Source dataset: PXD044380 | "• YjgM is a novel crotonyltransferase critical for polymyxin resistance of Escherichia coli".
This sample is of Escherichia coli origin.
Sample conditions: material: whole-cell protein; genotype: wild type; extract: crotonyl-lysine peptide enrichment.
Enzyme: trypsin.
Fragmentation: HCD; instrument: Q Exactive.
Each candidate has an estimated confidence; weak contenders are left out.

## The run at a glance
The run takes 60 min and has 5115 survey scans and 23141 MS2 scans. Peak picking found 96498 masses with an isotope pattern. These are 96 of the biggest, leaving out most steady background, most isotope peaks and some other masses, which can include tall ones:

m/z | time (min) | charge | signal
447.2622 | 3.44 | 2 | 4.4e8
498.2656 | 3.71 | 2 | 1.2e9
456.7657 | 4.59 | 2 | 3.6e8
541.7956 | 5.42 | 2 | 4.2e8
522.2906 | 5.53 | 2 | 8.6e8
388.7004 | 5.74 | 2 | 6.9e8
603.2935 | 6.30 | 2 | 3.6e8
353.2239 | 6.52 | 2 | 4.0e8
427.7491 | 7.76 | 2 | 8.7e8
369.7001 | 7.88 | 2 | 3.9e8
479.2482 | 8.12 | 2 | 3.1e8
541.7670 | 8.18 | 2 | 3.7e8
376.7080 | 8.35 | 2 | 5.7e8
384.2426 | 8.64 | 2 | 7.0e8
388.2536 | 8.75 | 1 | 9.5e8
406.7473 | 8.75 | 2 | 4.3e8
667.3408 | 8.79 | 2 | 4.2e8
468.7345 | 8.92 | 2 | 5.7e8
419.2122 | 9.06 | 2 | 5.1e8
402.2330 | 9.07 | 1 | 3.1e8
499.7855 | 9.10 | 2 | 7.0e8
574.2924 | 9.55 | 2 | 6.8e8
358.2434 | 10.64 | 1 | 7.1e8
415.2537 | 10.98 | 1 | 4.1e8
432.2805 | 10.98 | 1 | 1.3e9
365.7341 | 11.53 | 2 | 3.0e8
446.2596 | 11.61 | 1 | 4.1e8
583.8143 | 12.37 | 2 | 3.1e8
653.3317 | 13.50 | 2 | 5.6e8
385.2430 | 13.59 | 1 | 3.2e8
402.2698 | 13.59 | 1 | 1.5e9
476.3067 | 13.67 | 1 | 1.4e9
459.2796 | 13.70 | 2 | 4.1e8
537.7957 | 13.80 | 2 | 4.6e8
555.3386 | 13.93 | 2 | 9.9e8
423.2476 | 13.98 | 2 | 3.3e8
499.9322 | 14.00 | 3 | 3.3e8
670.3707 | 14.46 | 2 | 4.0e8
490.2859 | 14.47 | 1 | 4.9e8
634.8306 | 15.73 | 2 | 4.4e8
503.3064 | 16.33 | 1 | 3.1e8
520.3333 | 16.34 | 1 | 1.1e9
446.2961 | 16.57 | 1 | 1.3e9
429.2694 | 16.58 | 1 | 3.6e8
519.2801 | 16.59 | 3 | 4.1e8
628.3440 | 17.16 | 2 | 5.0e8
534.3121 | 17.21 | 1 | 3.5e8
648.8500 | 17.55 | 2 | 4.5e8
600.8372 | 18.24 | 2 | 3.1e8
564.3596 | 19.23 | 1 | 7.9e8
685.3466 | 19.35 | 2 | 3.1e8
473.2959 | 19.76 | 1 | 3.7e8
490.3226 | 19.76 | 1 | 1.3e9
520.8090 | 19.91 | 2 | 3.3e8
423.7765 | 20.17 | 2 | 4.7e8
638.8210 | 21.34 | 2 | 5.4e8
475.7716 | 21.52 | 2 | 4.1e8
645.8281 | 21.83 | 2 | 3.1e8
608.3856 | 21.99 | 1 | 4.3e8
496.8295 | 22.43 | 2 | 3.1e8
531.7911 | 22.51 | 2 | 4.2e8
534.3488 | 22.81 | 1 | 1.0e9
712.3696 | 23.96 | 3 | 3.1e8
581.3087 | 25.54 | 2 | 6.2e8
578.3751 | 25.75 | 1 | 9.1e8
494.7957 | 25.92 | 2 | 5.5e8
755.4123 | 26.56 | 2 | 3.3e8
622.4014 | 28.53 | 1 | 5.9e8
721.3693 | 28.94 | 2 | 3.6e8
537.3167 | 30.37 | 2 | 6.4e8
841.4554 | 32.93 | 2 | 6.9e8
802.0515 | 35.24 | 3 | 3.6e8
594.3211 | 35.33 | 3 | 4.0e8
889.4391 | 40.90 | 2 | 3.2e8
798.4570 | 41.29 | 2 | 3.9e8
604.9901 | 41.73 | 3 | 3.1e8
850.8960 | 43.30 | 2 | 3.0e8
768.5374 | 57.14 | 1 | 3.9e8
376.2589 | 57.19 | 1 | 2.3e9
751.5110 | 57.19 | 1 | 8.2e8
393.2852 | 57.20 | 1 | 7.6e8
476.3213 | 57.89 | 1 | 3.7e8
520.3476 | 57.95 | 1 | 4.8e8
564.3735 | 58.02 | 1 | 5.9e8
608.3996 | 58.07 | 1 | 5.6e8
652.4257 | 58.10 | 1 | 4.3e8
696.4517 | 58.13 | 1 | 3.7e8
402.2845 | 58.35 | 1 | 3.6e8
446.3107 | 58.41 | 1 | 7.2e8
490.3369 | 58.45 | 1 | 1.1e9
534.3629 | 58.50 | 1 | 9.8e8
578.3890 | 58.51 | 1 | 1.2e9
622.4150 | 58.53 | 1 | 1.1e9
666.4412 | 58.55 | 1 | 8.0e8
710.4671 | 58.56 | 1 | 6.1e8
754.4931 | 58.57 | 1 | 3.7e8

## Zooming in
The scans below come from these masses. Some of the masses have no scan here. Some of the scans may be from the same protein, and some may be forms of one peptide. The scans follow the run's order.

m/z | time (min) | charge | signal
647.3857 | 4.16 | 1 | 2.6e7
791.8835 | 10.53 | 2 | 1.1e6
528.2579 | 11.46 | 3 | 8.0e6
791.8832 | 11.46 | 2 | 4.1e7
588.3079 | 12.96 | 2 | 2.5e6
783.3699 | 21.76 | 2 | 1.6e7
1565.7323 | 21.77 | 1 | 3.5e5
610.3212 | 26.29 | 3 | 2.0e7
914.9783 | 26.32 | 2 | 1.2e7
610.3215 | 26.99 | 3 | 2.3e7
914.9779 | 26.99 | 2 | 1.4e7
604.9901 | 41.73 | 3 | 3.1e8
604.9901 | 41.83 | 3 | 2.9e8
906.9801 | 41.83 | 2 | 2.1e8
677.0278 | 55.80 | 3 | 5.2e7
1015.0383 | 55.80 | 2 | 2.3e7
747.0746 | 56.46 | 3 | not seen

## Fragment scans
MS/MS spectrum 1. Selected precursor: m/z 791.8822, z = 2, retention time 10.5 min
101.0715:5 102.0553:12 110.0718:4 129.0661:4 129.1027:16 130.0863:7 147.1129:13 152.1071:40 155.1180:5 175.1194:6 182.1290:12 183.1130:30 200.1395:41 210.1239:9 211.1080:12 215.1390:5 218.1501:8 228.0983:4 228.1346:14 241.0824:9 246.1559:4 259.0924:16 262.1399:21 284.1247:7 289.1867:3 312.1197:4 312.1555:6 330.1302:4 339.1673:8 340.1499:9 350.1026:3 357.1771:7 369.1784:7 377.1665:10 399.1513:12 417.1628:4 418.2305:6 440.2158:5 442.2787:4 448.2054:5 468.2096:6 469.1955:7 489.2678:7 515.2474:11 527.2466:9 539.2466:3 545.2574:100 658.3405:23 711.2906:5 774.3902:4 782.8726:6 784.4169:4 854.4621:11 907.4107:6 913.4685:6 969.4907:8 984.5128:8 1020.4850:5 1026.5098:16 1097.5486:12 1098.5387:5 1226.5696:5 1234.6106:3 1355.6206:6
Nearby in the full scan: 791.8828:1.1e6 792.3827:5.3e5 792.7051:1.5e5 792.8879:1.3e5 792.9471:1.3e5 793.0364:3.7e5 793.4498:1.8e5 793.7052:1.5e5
Rank 1: QVEEAGDK(cr)LPADDK (confidence 99%)
From: Chaperone protein DnaK (dnaK, P0A6Z0)
What each peak is:
mz,ion
545.2574,y5+
200.1395,a2+
658.3405,y6+
262.1399,y2+
1026.5098,y9+
259.0924,int EE
129.1027,y1-H2O+
228.1346,b2+
147.1129,y1+
211.1080,b2-NH3+
1097.5486,y10+
399.1513,int PADD
102.0553,immonium E
854.4621,y7+
377.1665,y3+
241.0824,int EE-H2O
340.1499,b3-NH3+
527.2466,y5-H2O+
210.1239,b2-H2O+
969.4907,y8+
339.1673,b3-H2O+
469.1955,b4-NH3+
369.1784,int GDK(cr)
130.0863,y1-NH3+
357.1771,b3+
284.1247,int PAD
782.8726,precursor-H2O++
907.4107,b8-H2O+
468.2096,b4-H2O+
312.1555,int DK(cr)
101.0715,a1+
711.2906,b7-H2O+
448.2054,y4+
440.2158,int AGDK(cr)
330.1302,int EEA
312.1197,int EEA-H2O
129.0661,int AG
539.2466,b5-H2O+

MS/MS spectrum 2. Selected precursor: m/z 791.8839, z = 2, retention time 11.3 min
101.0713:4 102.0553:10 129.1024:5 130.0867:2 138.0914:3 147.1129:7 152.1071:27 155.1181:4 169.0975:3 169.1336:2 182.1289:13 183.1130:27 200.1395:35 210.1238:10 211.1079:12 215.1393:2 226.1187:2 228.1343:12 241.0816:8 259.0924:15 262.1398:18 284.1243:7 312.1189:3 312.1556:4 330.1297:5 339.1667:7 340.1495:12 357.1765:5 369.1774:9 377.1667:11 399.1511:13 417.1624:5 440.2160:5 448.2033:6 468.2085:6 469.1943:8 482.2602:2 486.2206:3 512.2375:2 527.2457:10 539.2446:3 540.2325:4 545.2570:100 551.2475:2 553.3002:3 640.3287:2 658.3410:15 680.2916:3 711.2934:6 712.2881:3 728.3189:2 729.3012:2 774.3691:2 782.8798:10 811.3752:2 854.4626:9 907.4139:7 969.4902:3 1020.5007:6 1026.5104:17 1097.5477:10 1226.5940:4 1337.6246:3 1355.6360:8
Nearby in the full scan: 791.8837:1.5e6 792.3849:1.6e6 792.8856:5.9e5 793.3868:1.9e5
Same precursor as scan 1. The peaks in common include that scan's y3+, y4+, y5+, y6+, y7+, y8+, y9+ and y10+.
Rank 1: QVEEAGDK(cr)LPADDK (confidence 99%)
From: Chaperone protein DnaK (dnaK, P0A6Z0)
What each peak is:
mz,ion
545.2570,y5+
200.1395,a2+
262.1398,y2+
1026.5104,y9+
259.0924,int EE
658.3410,y6+
399.1511,int PADD
228.1343,b2+
211.1079,b2-NH3+
340.1495,b3-NH3+
377.1667,y3+
102.0553,immonium E
782.8798,precursor-H2O++
210.1238,b2-H2O+
1097.5477,y10+
527.2457,y5-H2O+
369.1774,int GDK(cr)
854.4626,y7+
241.0816,int EE-H2O
469.1943,b4-NH3+
1355.6360,y12+
284.1243,int PAD
907.4139,b8-H2O+
339.1667,b3-H2O+
147.1129,y1+
448.2033,y4+
1020.5007,b9-H2O+
468.2085,b4-H2O+
711.2934,b7-H2O+
330.1297,int EEA
440.2160,int AGDK(cr)
357.1765,b3+
129.1024,y1-H2O+
540.2325,b5-NH3+
312.1556,int DK(cr)
1226.5940,y11+
101.0713,a1+
969.4902,y8+
312.1189,int EEA-H2O
486.2206,b4+
539.2446,b5-H2O+
169.0975,int PA
1337.6246,y12-H2O+
130.0867,y1-NH3+
729.3012,b7+
482.2602,int GDK(cr)L
640.3287,y6-H2O+

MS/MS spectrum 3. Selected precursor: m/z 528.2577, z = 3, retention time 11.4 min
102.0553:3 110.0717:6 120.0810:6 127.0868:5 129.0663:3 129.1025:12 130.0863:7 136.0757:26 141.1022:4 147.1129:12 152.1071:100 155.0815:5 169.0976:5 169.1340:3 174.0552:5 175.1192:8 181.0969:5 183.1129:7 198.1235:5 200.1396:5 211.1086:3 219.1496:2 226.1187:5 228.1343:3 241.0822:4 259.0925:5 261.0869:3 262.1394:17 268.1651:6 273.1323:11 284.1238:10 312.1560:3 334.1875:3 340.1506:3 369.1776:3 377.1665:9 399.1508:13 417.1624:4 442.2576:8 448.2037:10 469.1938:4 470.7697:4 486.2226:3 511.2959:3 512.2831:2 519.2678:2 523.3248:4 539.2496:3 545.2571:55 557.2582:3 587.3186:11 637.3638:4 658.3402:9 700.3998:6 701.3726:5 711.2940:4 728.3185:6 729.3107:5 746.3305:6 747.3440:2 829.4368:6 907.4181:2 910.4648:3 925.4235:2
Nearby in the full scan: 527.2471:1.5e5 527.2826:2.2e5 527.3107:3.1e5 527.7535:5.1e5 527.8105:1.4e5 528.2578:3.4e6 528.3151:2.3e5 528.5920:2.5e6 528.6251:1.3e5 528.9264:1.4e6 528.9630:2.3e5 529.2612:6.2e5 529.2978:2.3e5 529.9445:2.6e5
Same neutral mass as scan 1, in a different charge state. Shared peaks include that scan's b2+, y1+, y2+, y3+, y4+, y5+ and y6+.
Rank 1: QVEEAGDK(cr)LPADDK (confidence 99%)
From: Chaperone protein DnaK (dnaK, P0A6Z0)
What each peak is:
mz,ion
545.2571,y5+
262.1394,y2+
399.1508,int PADD
129.1025,y1-H2O+
147.1129,y1+
273.1323,y5++
448.2037,y4+
284.1238,int PAD
658.3402,y6+
377.1665,y3+
130.0863,y1-NH3+
200.1396,a2+
729.3107,b7+
711.2940,b7-H2O+
469.1938,b4-NH3+
102.0553,immonium E
557.2582,b5+
340.1506,b3-NH3+
369.1776,int GDK(cr)
228.1343,b2+
211.1086,b2-NH3+
486.2226,b4+
539.2496,b5-H2O+
925.4235,b8+
907.4181,b8-H2O+

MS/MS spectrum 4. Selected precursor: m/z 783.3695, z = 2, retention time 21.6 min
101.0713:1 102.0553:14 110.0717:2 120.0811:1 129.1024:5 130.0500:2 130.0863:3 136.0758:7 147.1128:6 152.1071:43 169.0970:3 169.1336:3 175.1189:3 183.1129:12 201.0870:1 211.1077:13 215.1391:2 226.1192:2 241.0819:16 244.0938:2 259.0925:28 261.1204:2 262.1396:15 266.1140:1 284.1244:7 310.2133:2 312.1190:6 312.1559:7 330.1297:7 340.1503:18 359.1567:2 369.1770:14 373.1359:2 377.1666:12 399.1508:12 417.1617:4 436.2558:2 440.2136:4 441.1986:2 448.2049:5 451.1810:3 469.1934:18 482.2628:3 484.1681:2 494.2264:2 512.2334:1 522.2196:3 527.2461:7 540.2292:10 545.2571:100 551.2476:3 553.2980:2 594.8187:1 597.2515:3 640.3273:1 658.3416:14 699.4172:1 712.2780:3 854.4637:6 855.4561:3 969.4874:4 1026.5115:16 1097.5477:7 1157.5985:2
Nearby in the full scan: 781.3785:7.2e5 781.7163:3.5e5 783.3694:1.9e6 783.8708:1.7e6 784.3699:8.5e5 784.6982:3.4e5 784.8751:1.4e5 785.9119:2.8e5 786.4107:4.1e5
Compared with scan 1, this peptide measures about 17.03 Da lighter. The peaks in common include that scan's y3+, y4+, y5+, y6+, y7+, y8+, y9+ and y10+. Moved by the same mass: scan 1's b2+ to 211.1077, b3+ to 340.1503.
Rank 1: (pyro)-QVEEAGDK(cr)LPADDK (confidence 99%)
From: Chaperone protein DnaK (dnaK, P0A6Z0)
What each peak is:
mz,ion
545.2571,y5+
259.0925,int EE
340.1503,b3+
469.1934,b4+
1026.5115,y9+
241.0819,int EE-H2O
262.1396,y2+
369.1770,int GDK(cr)
102.0553,immonium E
658.3416,y6+
211.1077,b2+
399.1508,int PADD
377.1666,y3+
183.1129,a2+
540.2292,b5+
527.2461,y5-H2O+
330.1297,int EEA
284.1244,int PAD
1097.5477,y10+
312.1559,a3+
312.1190,int EEA-H2O
147.1128,y1+
854.4637,y7+
129.1024,y1-H2O+
448.2049,y4+
969.4874,y8+
440.2136,int AGDK(cr)
597.2515,b6+
712.2780,b7+
130.0863,y1-NH3+
451.1810,b4-H2O+
482.2628,int GDK(cr)L
169.0970,int PA
522.2196,b5-H2O+
244.0938,int AGD
441.1986,a4+
310.2133,int K(cr)L
373.1359,int EAGD
359.1567,y3-H2O+
101.0713,immonium Q
640.3273,y6-H2O+
512.2334,a5+
201.0870,int EA

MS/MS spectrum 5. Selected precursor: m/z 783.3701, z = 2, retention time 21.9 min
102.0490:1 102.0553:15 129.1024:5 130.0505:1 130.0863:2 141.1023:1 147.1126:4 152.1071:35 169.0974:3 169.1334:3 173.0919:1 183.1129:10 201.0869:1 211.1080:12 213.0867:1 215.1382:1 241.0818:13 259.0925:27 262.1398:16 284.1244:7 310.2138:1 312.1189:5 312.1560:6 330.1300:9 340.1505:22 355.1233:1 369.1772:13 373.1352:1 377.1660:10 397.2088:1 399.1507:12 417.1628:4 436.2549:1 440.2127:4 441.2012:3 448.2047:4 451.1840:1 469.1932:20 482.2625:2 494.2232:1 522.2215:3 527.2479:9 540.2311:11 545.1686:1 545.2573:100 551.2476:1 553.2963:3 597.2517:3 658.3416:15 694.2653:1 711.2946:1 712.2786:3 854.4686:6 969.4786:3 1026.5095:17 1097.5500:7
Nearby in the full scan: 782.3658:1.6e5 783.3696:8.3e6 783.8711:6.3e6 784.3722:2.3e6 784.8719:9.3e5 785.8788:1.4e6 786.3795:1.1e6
The same precursor as scan 4 and at about the same time. Recurring here: scan 4's y2+, y3+, y4+, y5+, y6+, y7+, y9+ and y10+.
Rank 1: (pyro)-QVEEAGDK(cr)LPADDK (confidence 99%)
From: Chaperone protein DnaK (dnaK, P0A6Z0)
What each peak is:
mz,ion
545.2573,y5+
259.0925,int EE
340.1505,b3+
469.1932,b4+
1026.5095,y9+
262.1398,y2+
102.0553,immonium E
658.3416,y6+
241.0818,int EE-H2O
369.1772,int GDK(cr)
399.1507,int PADD
211.1080,b2+
540.2311,b5+
377.1660,y3+
183.1129,a2+
527.2479,y5-H2O+
330.1300,int EEA
284.1244,int PAD
1097.5500,y10+
312.1560,a3+
854.4686,y7+
312.1189,int EEA-H2O
129.1024,y1-H2O+
440.2127,int AGDK(cr)
448.2047,y4+
147.1126,y1+
522.2215,b5-H2O+
712.2786,b7+
597.2517,b6+
441.2012,a4+
169.0974,int PA
130.0863,y1-NH3+
482.2625,int GDK(cr)L
451.1840,b4-H2O+
173.0919,int EA-CO
373.1352,int EAGD
310.2138,int K(cr)L
141.1023,int PA-CO
397.2088,int LPAD
201.0869,int EA
694.2653,b7-H2O+

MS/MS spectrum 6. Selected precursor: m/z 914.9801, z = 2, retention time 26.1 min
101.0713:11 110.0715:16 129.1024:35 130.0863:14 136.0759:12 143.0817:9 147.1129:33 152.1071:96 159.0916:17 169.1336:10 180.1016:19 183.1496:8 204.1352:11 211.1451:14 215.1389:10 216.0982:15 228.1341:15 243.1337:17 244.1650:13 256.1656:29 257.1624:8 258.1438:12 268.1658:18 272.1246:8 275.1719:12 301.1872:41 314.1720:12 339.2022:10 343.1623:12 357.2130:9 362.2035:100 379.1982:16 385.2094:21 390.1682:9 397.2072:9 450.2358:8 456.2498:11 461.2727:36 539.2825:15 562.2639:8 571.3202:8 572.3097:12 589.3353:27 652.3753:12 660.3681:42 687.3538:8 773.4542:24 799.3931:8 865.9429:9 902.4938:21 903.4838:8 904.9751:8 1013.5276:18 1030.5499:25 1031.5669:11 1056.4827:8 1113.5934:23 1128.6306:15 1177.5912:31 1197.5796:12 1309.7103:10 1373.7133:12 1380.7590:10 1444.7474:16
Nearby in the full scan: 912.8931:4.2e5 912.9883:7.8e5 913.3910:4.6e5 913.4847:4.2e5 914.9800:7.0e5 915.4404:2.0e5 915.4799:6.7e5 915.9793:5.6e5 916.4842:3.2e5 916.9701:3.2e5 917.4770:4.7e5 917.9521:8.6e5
Rank 1: AAIEAK(cr)M(ox)QELAQVSQK (confidence 99%)
From: Chaperone protein DnaK (dnaK, P0A6Z0)
What each peak is:
mz,ion
362.2035,y3+
660.3681,y6+
461.2727,y4+
129.1024,y1-H2O+
147.1129,y1+
1177.5912,y10+
256.1656,b3+
589.3353,y5+
1030.5499,y9+
773.4542,y7+
1113.5934,y10-CH4SO+
902.4938,y8+
385.2094,b4+
268.1658,int AK(cr)
1013.5276,y9-NH3+
243.1337,int IE
379.1982,int EAK(cr)-H2O
1444.7474,y12+
216.0982,int SQ
228.1341,int QV
130.0863,y1-NH3+
275.1719,y2+
1373.7133,y11+
314.1720,int AIE
258.1438,y2-NH3+
572.3097,y5-NH3+
652.3753,b6+
456.2498,b5+
101.0713,immonium Q
1309.7103,y11-CH4SO+
215.1389,int IE-CO
357.2130,a4+
143.0817,b2+
397.2072,int EAK(cr)
257.1624,y2-H2O+
799.3931,b7+
571.3202,y5-H2O+
687.3538,y11++

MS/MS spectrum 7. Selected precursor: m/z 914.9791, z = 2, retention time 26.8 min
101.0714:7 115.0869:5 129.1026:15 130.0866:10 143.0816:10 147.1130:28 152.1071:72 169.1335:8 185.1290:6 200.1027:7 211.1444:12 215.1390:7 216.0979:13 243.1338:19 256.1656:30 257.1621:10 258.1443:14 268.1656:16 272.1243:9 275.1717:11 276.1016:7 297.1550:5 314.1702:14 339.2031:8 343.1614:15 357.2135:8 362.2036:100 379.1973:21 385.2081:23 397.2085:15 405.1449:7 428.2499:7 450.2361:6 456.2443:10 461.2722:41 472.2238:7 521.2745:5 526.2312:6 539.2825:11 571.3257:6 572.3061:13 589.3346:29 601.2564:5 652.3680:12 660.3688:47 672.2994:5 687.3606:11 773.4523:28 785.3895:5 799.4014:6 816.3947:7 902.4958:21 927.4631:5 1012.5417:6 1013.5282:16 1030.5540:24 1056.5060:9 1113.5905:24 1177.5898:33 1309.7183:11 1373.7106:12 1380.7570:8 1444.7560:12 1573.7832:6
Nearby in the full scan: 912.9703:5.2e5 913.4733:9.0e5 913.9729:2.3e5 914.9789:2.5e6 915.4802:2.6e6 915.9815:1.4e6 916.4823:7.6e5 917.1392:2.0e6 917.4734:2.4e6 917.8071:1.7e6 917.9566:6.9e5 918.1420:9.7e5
The same precursor as scan 6. Recurring here: that scan's y6+, y7+, y8+, y9+, y10+, y11+, y11++ and y12+.
Rank 1: AAIEAK(cr)M(ox)QELAQVSQK (confidence 99%)
From: Chaperone protein DnaK (dnaK, P0A6Z0)
What each peak is:
mz,ion
362.2036,y3+
660.3688,y6+
461.2722,y4+
1177.5898,y10+
256.1656,b3+
589.3346,y5+
773.4523,y7+
147.1130,y1+
1030.5540,y9+
1113.5905,y10-CH4SO+
385.2081,b4+
902.4958,y8+
379.1973,int EAK(cr)-H2O
243.1338,int IE
1013.5282,y9-NH3+
268.1656,int AK(cr)
397.2085,int EAK(cr)
129.1026,y1-H2O+
314.1702,int AIE
258.1443,y2-NH3+
572.3061,y5-NH3+
216.0979,int SQ
1373.7106,y11+
652.3680,b6+
1444.7560,y12+
275.1717,y2+
1309.7183,y11-CH4SO+
687.3606,y11++
456.2443,b5+
143.0816,b2+
130.0866,y1-NH3+
257.1621,y2-H2O+
1056.5060,b9+
357.2135,a4+
1380.7570,y12-CH4SO+
200.1027,int AQ
276.1016,int M(ox)Q
101.0714,immonium Q
405.1449,int M(ox)QE
215.1390,int IE-CO
428.2499,a5+
472.2238,int K(cr)M(ox)Q
571.3257,y5-H2O+
185.1290,int AI
1012.5417,y9-H2O+
799.4014,b7+
1573.7832,y13+
927.4631,b8+
115.0869,a2+

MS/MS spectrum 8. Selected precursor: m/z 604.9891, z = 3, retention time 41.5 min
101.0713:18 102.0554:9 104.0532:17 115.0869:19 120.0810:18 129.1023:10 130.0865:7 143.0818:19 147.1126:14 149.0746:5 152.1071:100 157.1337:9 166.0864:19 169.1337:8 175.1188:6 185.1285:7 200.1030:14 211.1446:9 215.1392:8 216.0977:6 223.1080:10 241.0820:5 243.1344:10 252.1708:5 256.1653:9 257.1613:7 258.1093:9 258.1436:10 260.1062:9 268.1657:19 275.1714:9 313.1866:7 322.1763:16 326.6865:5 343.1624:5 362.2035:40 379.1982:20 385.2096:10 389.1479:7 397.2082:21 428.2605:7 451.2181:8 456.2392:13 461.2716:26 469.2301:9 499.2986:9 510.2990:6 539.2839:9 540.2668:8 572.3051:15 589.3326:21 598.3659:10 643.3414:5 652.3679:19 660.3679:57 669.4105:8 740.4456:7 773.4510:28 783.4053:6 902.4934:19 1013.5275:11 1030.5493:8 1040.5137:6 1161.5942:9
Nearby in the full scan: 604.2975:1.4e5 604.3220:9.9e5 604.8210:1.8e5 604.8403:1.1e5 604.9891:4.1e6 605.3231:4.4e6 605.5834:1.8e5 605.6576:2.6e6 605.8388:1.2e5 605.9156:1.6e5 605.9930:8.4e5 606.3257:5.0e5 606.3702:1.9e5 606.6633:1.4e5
Against scan 7, this peptide measures about 16.00 Da lighter. The peaks in common include that scan's y2+, y3+, y4+, y5+, y6+, y7+, y8+ and y9+. Shifted by that mass: scan 7's b7+ to 783.4053, b9+ to 1040.5137, y10+ to 1161.5942.
Rank 1: AAIEAK(cr)MQELAQVSQK (confidence 99%)
From: Chaperone protein DnaK (dnaK, P0A6Z0)
What each peak is:
mz,ion
660.3679,y6+
362.2035,y3+
773.4510,y7+
461.2716,y4+
397.2082,int EAK(cr)
589.3326,y5+
379.1982,int EAK(cr)-H2O
115.0869,a2+
652.3679,b6+
268.1657,int AK(cr)
143.0818,b2+
902.4934,y8+
101.0713,immonium Q
104.0532,immonium M
322.1763,y6-NH3++
572.3051,y5-NH3+
147.1126,y1+
200.1030,int AQ
1013.5275,y9-NH3+
129.1023,y1-H2O+
258.1436,y2-NH3+
243.1344,int IE
385.2096,b4+
1161.5942,y10+
157.1337,int AI-CO
258.1093,int QE
275.1714,y2+
256.1653,b3+
260.1062,int MQ
102.0554,immonium E
1030.5493,y9+
215.1392,int IE-CO
389.1479,int MQE
313.1866,int LAQ
257.1613,y2-H2O+
185.1285,int AI
130.0865,y1-NH3+
783.4053,b7+
216.0977,int SQ
1040.5137,b9+
326.6865,b6++
643.3414,y6-NH3+

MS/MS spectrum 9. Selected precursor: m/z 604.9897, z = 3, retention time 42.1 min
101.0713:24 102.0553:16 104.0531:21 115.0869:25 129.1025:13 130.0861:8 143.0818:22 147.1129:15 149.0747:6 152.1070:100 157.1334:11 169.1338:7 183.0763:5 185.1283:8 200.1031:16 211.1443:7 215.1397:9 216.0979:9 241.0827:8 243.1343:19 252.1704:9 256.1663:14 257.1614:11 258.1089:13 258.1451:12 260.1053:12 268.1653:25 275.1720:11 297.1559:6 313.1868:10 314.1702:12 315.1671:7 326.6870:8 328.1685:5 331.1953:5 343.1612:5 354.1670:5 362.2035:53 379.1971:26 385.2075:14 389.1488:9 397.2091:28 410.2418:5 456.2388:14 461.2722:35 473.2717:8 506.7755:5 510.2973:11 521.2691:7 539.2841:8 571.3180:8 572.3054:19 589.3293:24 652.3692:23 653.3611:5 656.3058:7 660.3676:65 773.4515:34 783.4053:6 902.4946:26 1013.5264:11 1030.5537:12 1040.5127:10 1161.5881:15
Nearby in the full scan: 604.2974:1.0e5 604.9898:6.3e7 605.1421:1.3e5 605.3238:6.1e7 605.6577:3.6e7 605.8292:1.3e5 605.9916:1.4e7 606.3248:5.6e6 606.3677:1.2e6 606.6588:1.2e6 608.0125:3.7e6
The same precursor as scan 8. Shared peaks include scan 8's y3+, y4+, y5+, y6+, y7+, y8+, y9+ and y10+.
Rank 1: AAIEAK(cr)MQELAQVSQK (confidence 99%)
From: Chaperone protein DnaK (dnaK, P0A6Z0)
What each peak is:
mz,ion
660.3676,y6+
362.2035,y3+
461.2722,y4+
773.4515,y7+
397.2091,int EAK(cr)
379.1971,int EAK(cr)-H2O
902.4946,y8+
115.0869,a2+
268.1653,int AK(cr)
101.0713,immonium Q
589.3293,y5+
652.3692,b6+
143.0818,b2+
104.0531,immonium M
243.1343,int IE
572.3054,y5-NH3+
102.0553,immonium E
200.1031,int AQ
147.1129,y1+
1161.5881,y10+
385.2075,b4+
256.1663,b3+
129.1025,y1-H2O+
258.1089,int QE
258.1451,y2-NH3+
314.1702,int AIE
260.1053,int MQ
1030.5537,y9+
275.1720,y2+
257.1614,y2-H2O+
157.1334,int AI-CO
1013.5264,y9-NH3+
313.1868,int LAQ
1040.5127,b9+
215.1397,int IE-CO
389.1488,int MQE
216.0979,int SQ
185.1283,int AI
130.0861,y1-NH3+
571.3180,y5-H2O+
326.6870,b6++
315.1671,int QVS
783.4053,b7+
297.1559,int QVS-H2O
328.1685,int K(cr)M
506.7755,y9-H2O++

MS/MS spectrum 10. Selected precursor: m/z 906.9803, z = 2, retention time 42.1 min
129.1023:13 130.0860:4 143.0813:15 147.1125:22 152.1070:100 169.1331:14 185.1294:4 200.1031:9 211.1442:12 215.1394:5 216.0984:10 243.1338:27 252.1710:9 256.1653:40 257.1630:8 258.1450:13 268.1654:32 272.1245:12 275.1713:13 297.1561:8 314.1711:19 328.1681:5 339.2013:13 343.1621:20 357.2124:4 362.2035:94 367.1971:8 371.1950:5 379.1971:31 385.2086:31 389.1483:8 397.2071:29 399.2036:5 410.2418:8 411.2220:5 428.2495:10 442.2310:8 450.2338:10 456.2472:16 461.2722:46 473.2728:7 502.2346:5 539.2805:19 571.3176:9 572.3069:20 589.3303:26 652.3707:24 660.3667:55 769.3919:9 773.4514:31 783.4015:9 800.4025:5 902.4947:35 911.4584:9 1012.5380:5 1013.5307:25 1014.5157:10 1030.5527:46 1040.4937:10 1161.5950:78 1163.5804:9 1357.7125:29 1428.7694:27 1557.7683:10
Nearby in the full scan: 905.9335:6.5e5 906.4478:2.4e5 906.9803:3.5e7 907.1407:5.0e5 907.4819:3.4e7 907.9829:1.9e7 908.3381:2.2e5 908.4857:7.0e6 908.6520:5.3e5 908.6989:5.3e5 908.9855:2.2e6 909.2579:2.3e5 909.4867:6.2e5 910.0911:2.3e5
The same neutral mass as scan 8, in a different charge state. Shared peaks include that scan's y3+, y4+, y5+, y6+, y7+, y8+, y9+ and y10+.
Rank 1: AAIEAK(cr)MQELAQVSQK (confidence 99%)
From: Chaperone protein DnaK (dnaK, P0A6Z0)
What each peak is:
mz,ion
362.2035,y3+
1161.5950,y10+
660.3667,y6+
1030.5527,y9+
461.2722,y4+
256.1653,b3+
902.4947,y8+
268.1654,int AK(cr)
379.1971,int EAK(cr)-H2O
773.4514,y7+
385.2086,b4+
397.2071,int EAK(cr)
1357.7125,y11+
243.1338,int IE
589.3303,y5+
1013.5307,y9-NH3+
652.3707,b6+
147.1125,y1+
572.3069,y5-NH3+
314.1711,int AIE
456.2472,b5+
143.0813,b2+
258.1450,y2-NH3+
275.1713,y2+
129.1023,y1-H2O+
216.0984,int SQ
428.2495,a5+
200.1031,int AQ
571.3176,y5-H2O+
783.4015,b7+
911.4584,b8+
367.1971,b4-H2O+
442.2310,int QELA
389.1483,int MQE
257.1630,y2-H2O+
215.1394,int IE-CO
328.1681,int K(cr)M
502.2346,int MQEL
1012.5380,y9-H2O+
399.2036,int AK(cr)M
371.1950,int QEL
185.1294,int AI
130.0860,y1-NH3+
357.2124,a4+

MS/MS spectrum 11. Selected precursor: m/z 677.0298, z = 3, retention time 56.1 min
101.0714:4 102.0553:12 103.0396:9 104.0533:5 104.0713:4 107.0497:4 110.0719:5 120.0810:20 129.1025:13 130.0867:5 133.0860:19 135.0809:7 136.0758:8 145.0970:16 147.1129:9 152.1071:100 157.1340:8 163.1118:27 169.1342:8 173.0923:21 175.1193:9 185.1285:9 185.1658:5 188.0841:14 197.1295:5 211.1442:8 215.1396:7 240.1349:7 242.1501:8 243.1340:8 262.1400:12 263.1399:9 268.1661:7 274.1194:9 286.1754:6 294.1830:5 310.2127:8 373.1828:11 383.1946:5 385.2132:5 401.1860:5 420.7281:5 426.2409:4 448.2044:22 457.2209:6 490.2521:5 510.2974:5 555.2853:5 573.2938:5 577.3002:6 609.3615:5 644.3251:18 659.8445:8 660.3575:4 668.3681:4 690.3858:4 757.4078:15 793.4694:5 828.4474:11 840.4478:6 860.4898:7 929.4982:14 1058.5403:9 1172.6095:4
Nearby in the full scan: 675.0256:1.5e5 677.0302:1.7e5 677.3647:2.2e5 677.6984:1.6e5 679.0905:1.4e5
Rank 1: TAIESALTALETALK(cr)GEDK (confidence 99%)
From: Chaperone protein DnaK (dnaK, P0A6Z0)
What each peak is:
mz,ion
448.2044,y4+
173.0923,b2+
644.3251,y5+
145.0970,a2+
757.4078,y6+
929.4982,y8+
129.1025,y1-H2O+
262.1400,y2+
102.0553,immonium E
828.4474,y7+
147.1129,y1+
1058.5403,y9+
268.1661,b3-H2O+
840.4478,b9-H2O+
286.1754,b3+
130.0867,y1-NH3+
573.2938,b6+
383.1946,int K(cr)GE
668.3681,b7-H2O+

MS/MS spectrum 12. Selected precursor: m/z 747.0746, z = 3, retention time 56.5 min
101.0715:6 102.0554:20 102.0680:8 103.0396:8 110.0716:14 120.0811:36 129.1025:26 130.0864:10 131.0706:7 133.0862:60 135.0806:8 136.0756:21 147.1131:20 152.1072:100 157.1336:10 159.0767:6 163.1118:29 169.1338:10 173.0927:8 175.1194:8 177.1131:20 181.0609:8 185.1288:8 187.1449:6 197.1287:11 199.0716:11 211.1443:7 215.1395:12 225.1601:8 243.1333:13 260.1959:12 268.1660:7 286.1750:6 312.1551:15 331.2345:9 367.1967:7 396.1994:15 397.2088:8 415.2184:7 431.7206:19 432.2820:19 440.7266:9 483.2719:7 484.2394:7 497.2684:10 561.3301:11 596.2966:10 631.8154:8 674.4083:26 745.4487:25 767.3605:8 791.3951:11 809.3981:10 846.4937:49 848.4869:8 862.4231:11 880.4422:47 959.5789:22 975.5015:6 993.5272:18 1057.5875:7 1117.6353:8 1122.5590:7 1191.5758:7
Rank 1: LPADDK(cr)TAIESALTALETALK (confidence 99%)
From: Chaperone protein DnaK (dnaK, P0A6Z0)
What each peak is:
mz,ion
846.4937,y8+
880.4422,b8+
129.1025,y1-H2O+
674.4083,y6+
745.4487,y7+
959.5789,y9+
102.0554,immonium E
147.1131,y1+
432.2820,y4+
431.7206,b8-H2O++
993.5272,b9+
312.1551,int DK(cr)
396.1994,b7-H2O++
243.1333,int IE
215.1395,int LT
260.1959,y2+
197.1287,int LT-H2O
561.3301,y5+
791.3951,b7-H2O+
130.0864,y1-NH3+
809.3981,b7+
157.1336,int AI-CO
596.2966,b11-H2O++
497.2684,b9++
440.7266,b8++
331.2345,y3+
185.1288,int AI
397.2088,b4+
631.8154,b12-H2O++
173.0927,int TA
268.1660,int TAI-H2O
484.2394,int DK(cr)TA
415.2184,int TAIE
211.1443,b2+
1122.5590,b10+
159.0767,int SA
187.1449,int LT-CO
286.1750,int TAI

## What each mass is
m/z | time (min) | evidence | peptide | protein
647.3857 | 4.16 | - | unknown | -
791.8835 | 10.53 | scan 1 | QVEEAGDK(cr)LPADDK | dnaK
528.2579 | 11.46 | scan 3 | QVEEAGDK(cr)LPADDK | dnaK
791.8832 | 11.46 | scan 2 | QVEEAGDK(cr)LPADDK | dnaK
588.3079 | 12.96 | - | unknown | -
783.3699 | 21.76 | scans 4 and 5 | (pyro)-QVEEAGDK(cr)LPADDK | dnaK
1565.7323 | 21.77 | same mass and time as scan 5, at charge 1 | (pyro)-QVEEAGDK(cr)LPADDK | dnaK
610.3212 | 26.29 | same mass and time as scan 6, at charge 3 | AAIEAK(cr)M(ox)QELAQVSQK | dnaK
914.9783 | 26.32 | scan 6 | AAIEAK(cr)M(ox)QELAQVSQK | dnaK
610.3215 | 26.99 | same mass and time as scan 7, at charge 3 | AAIEAK(cr)M(ox)QELAQVSQK | dnaK
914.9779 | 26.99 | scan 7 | AAIEAK(cr)M(ox)QELAQVSQK | dnaK
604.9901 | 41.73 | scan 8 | AAIEAK(cr)MQELAQVSQK | dnaK
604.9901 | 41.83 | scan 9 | AAIEAK(cr)MQELAQVSQK | dnaK
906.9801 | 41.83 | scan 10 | AAIEAK(cr)MQELAQVSQK | dnaK
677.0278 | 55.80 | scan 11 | TAIESALTALETALK(cr)GEDK | dnaK
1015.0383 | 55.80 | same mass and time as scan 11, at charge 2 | TAIESALTALETALK(cr)GEDK | dnaK
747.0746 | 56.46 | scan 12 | LPADDK(cr)TAIESALTALETALK | dnaK

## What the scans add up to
- Scans 1, 2, 3, 4, 5, 6, 7, 8, 9, 10, 11 and 12: 4 peptides of Chaperone protein DnaK (dnaK, P0A6Z0). These scans cover residues 549-597 of its 638 residues.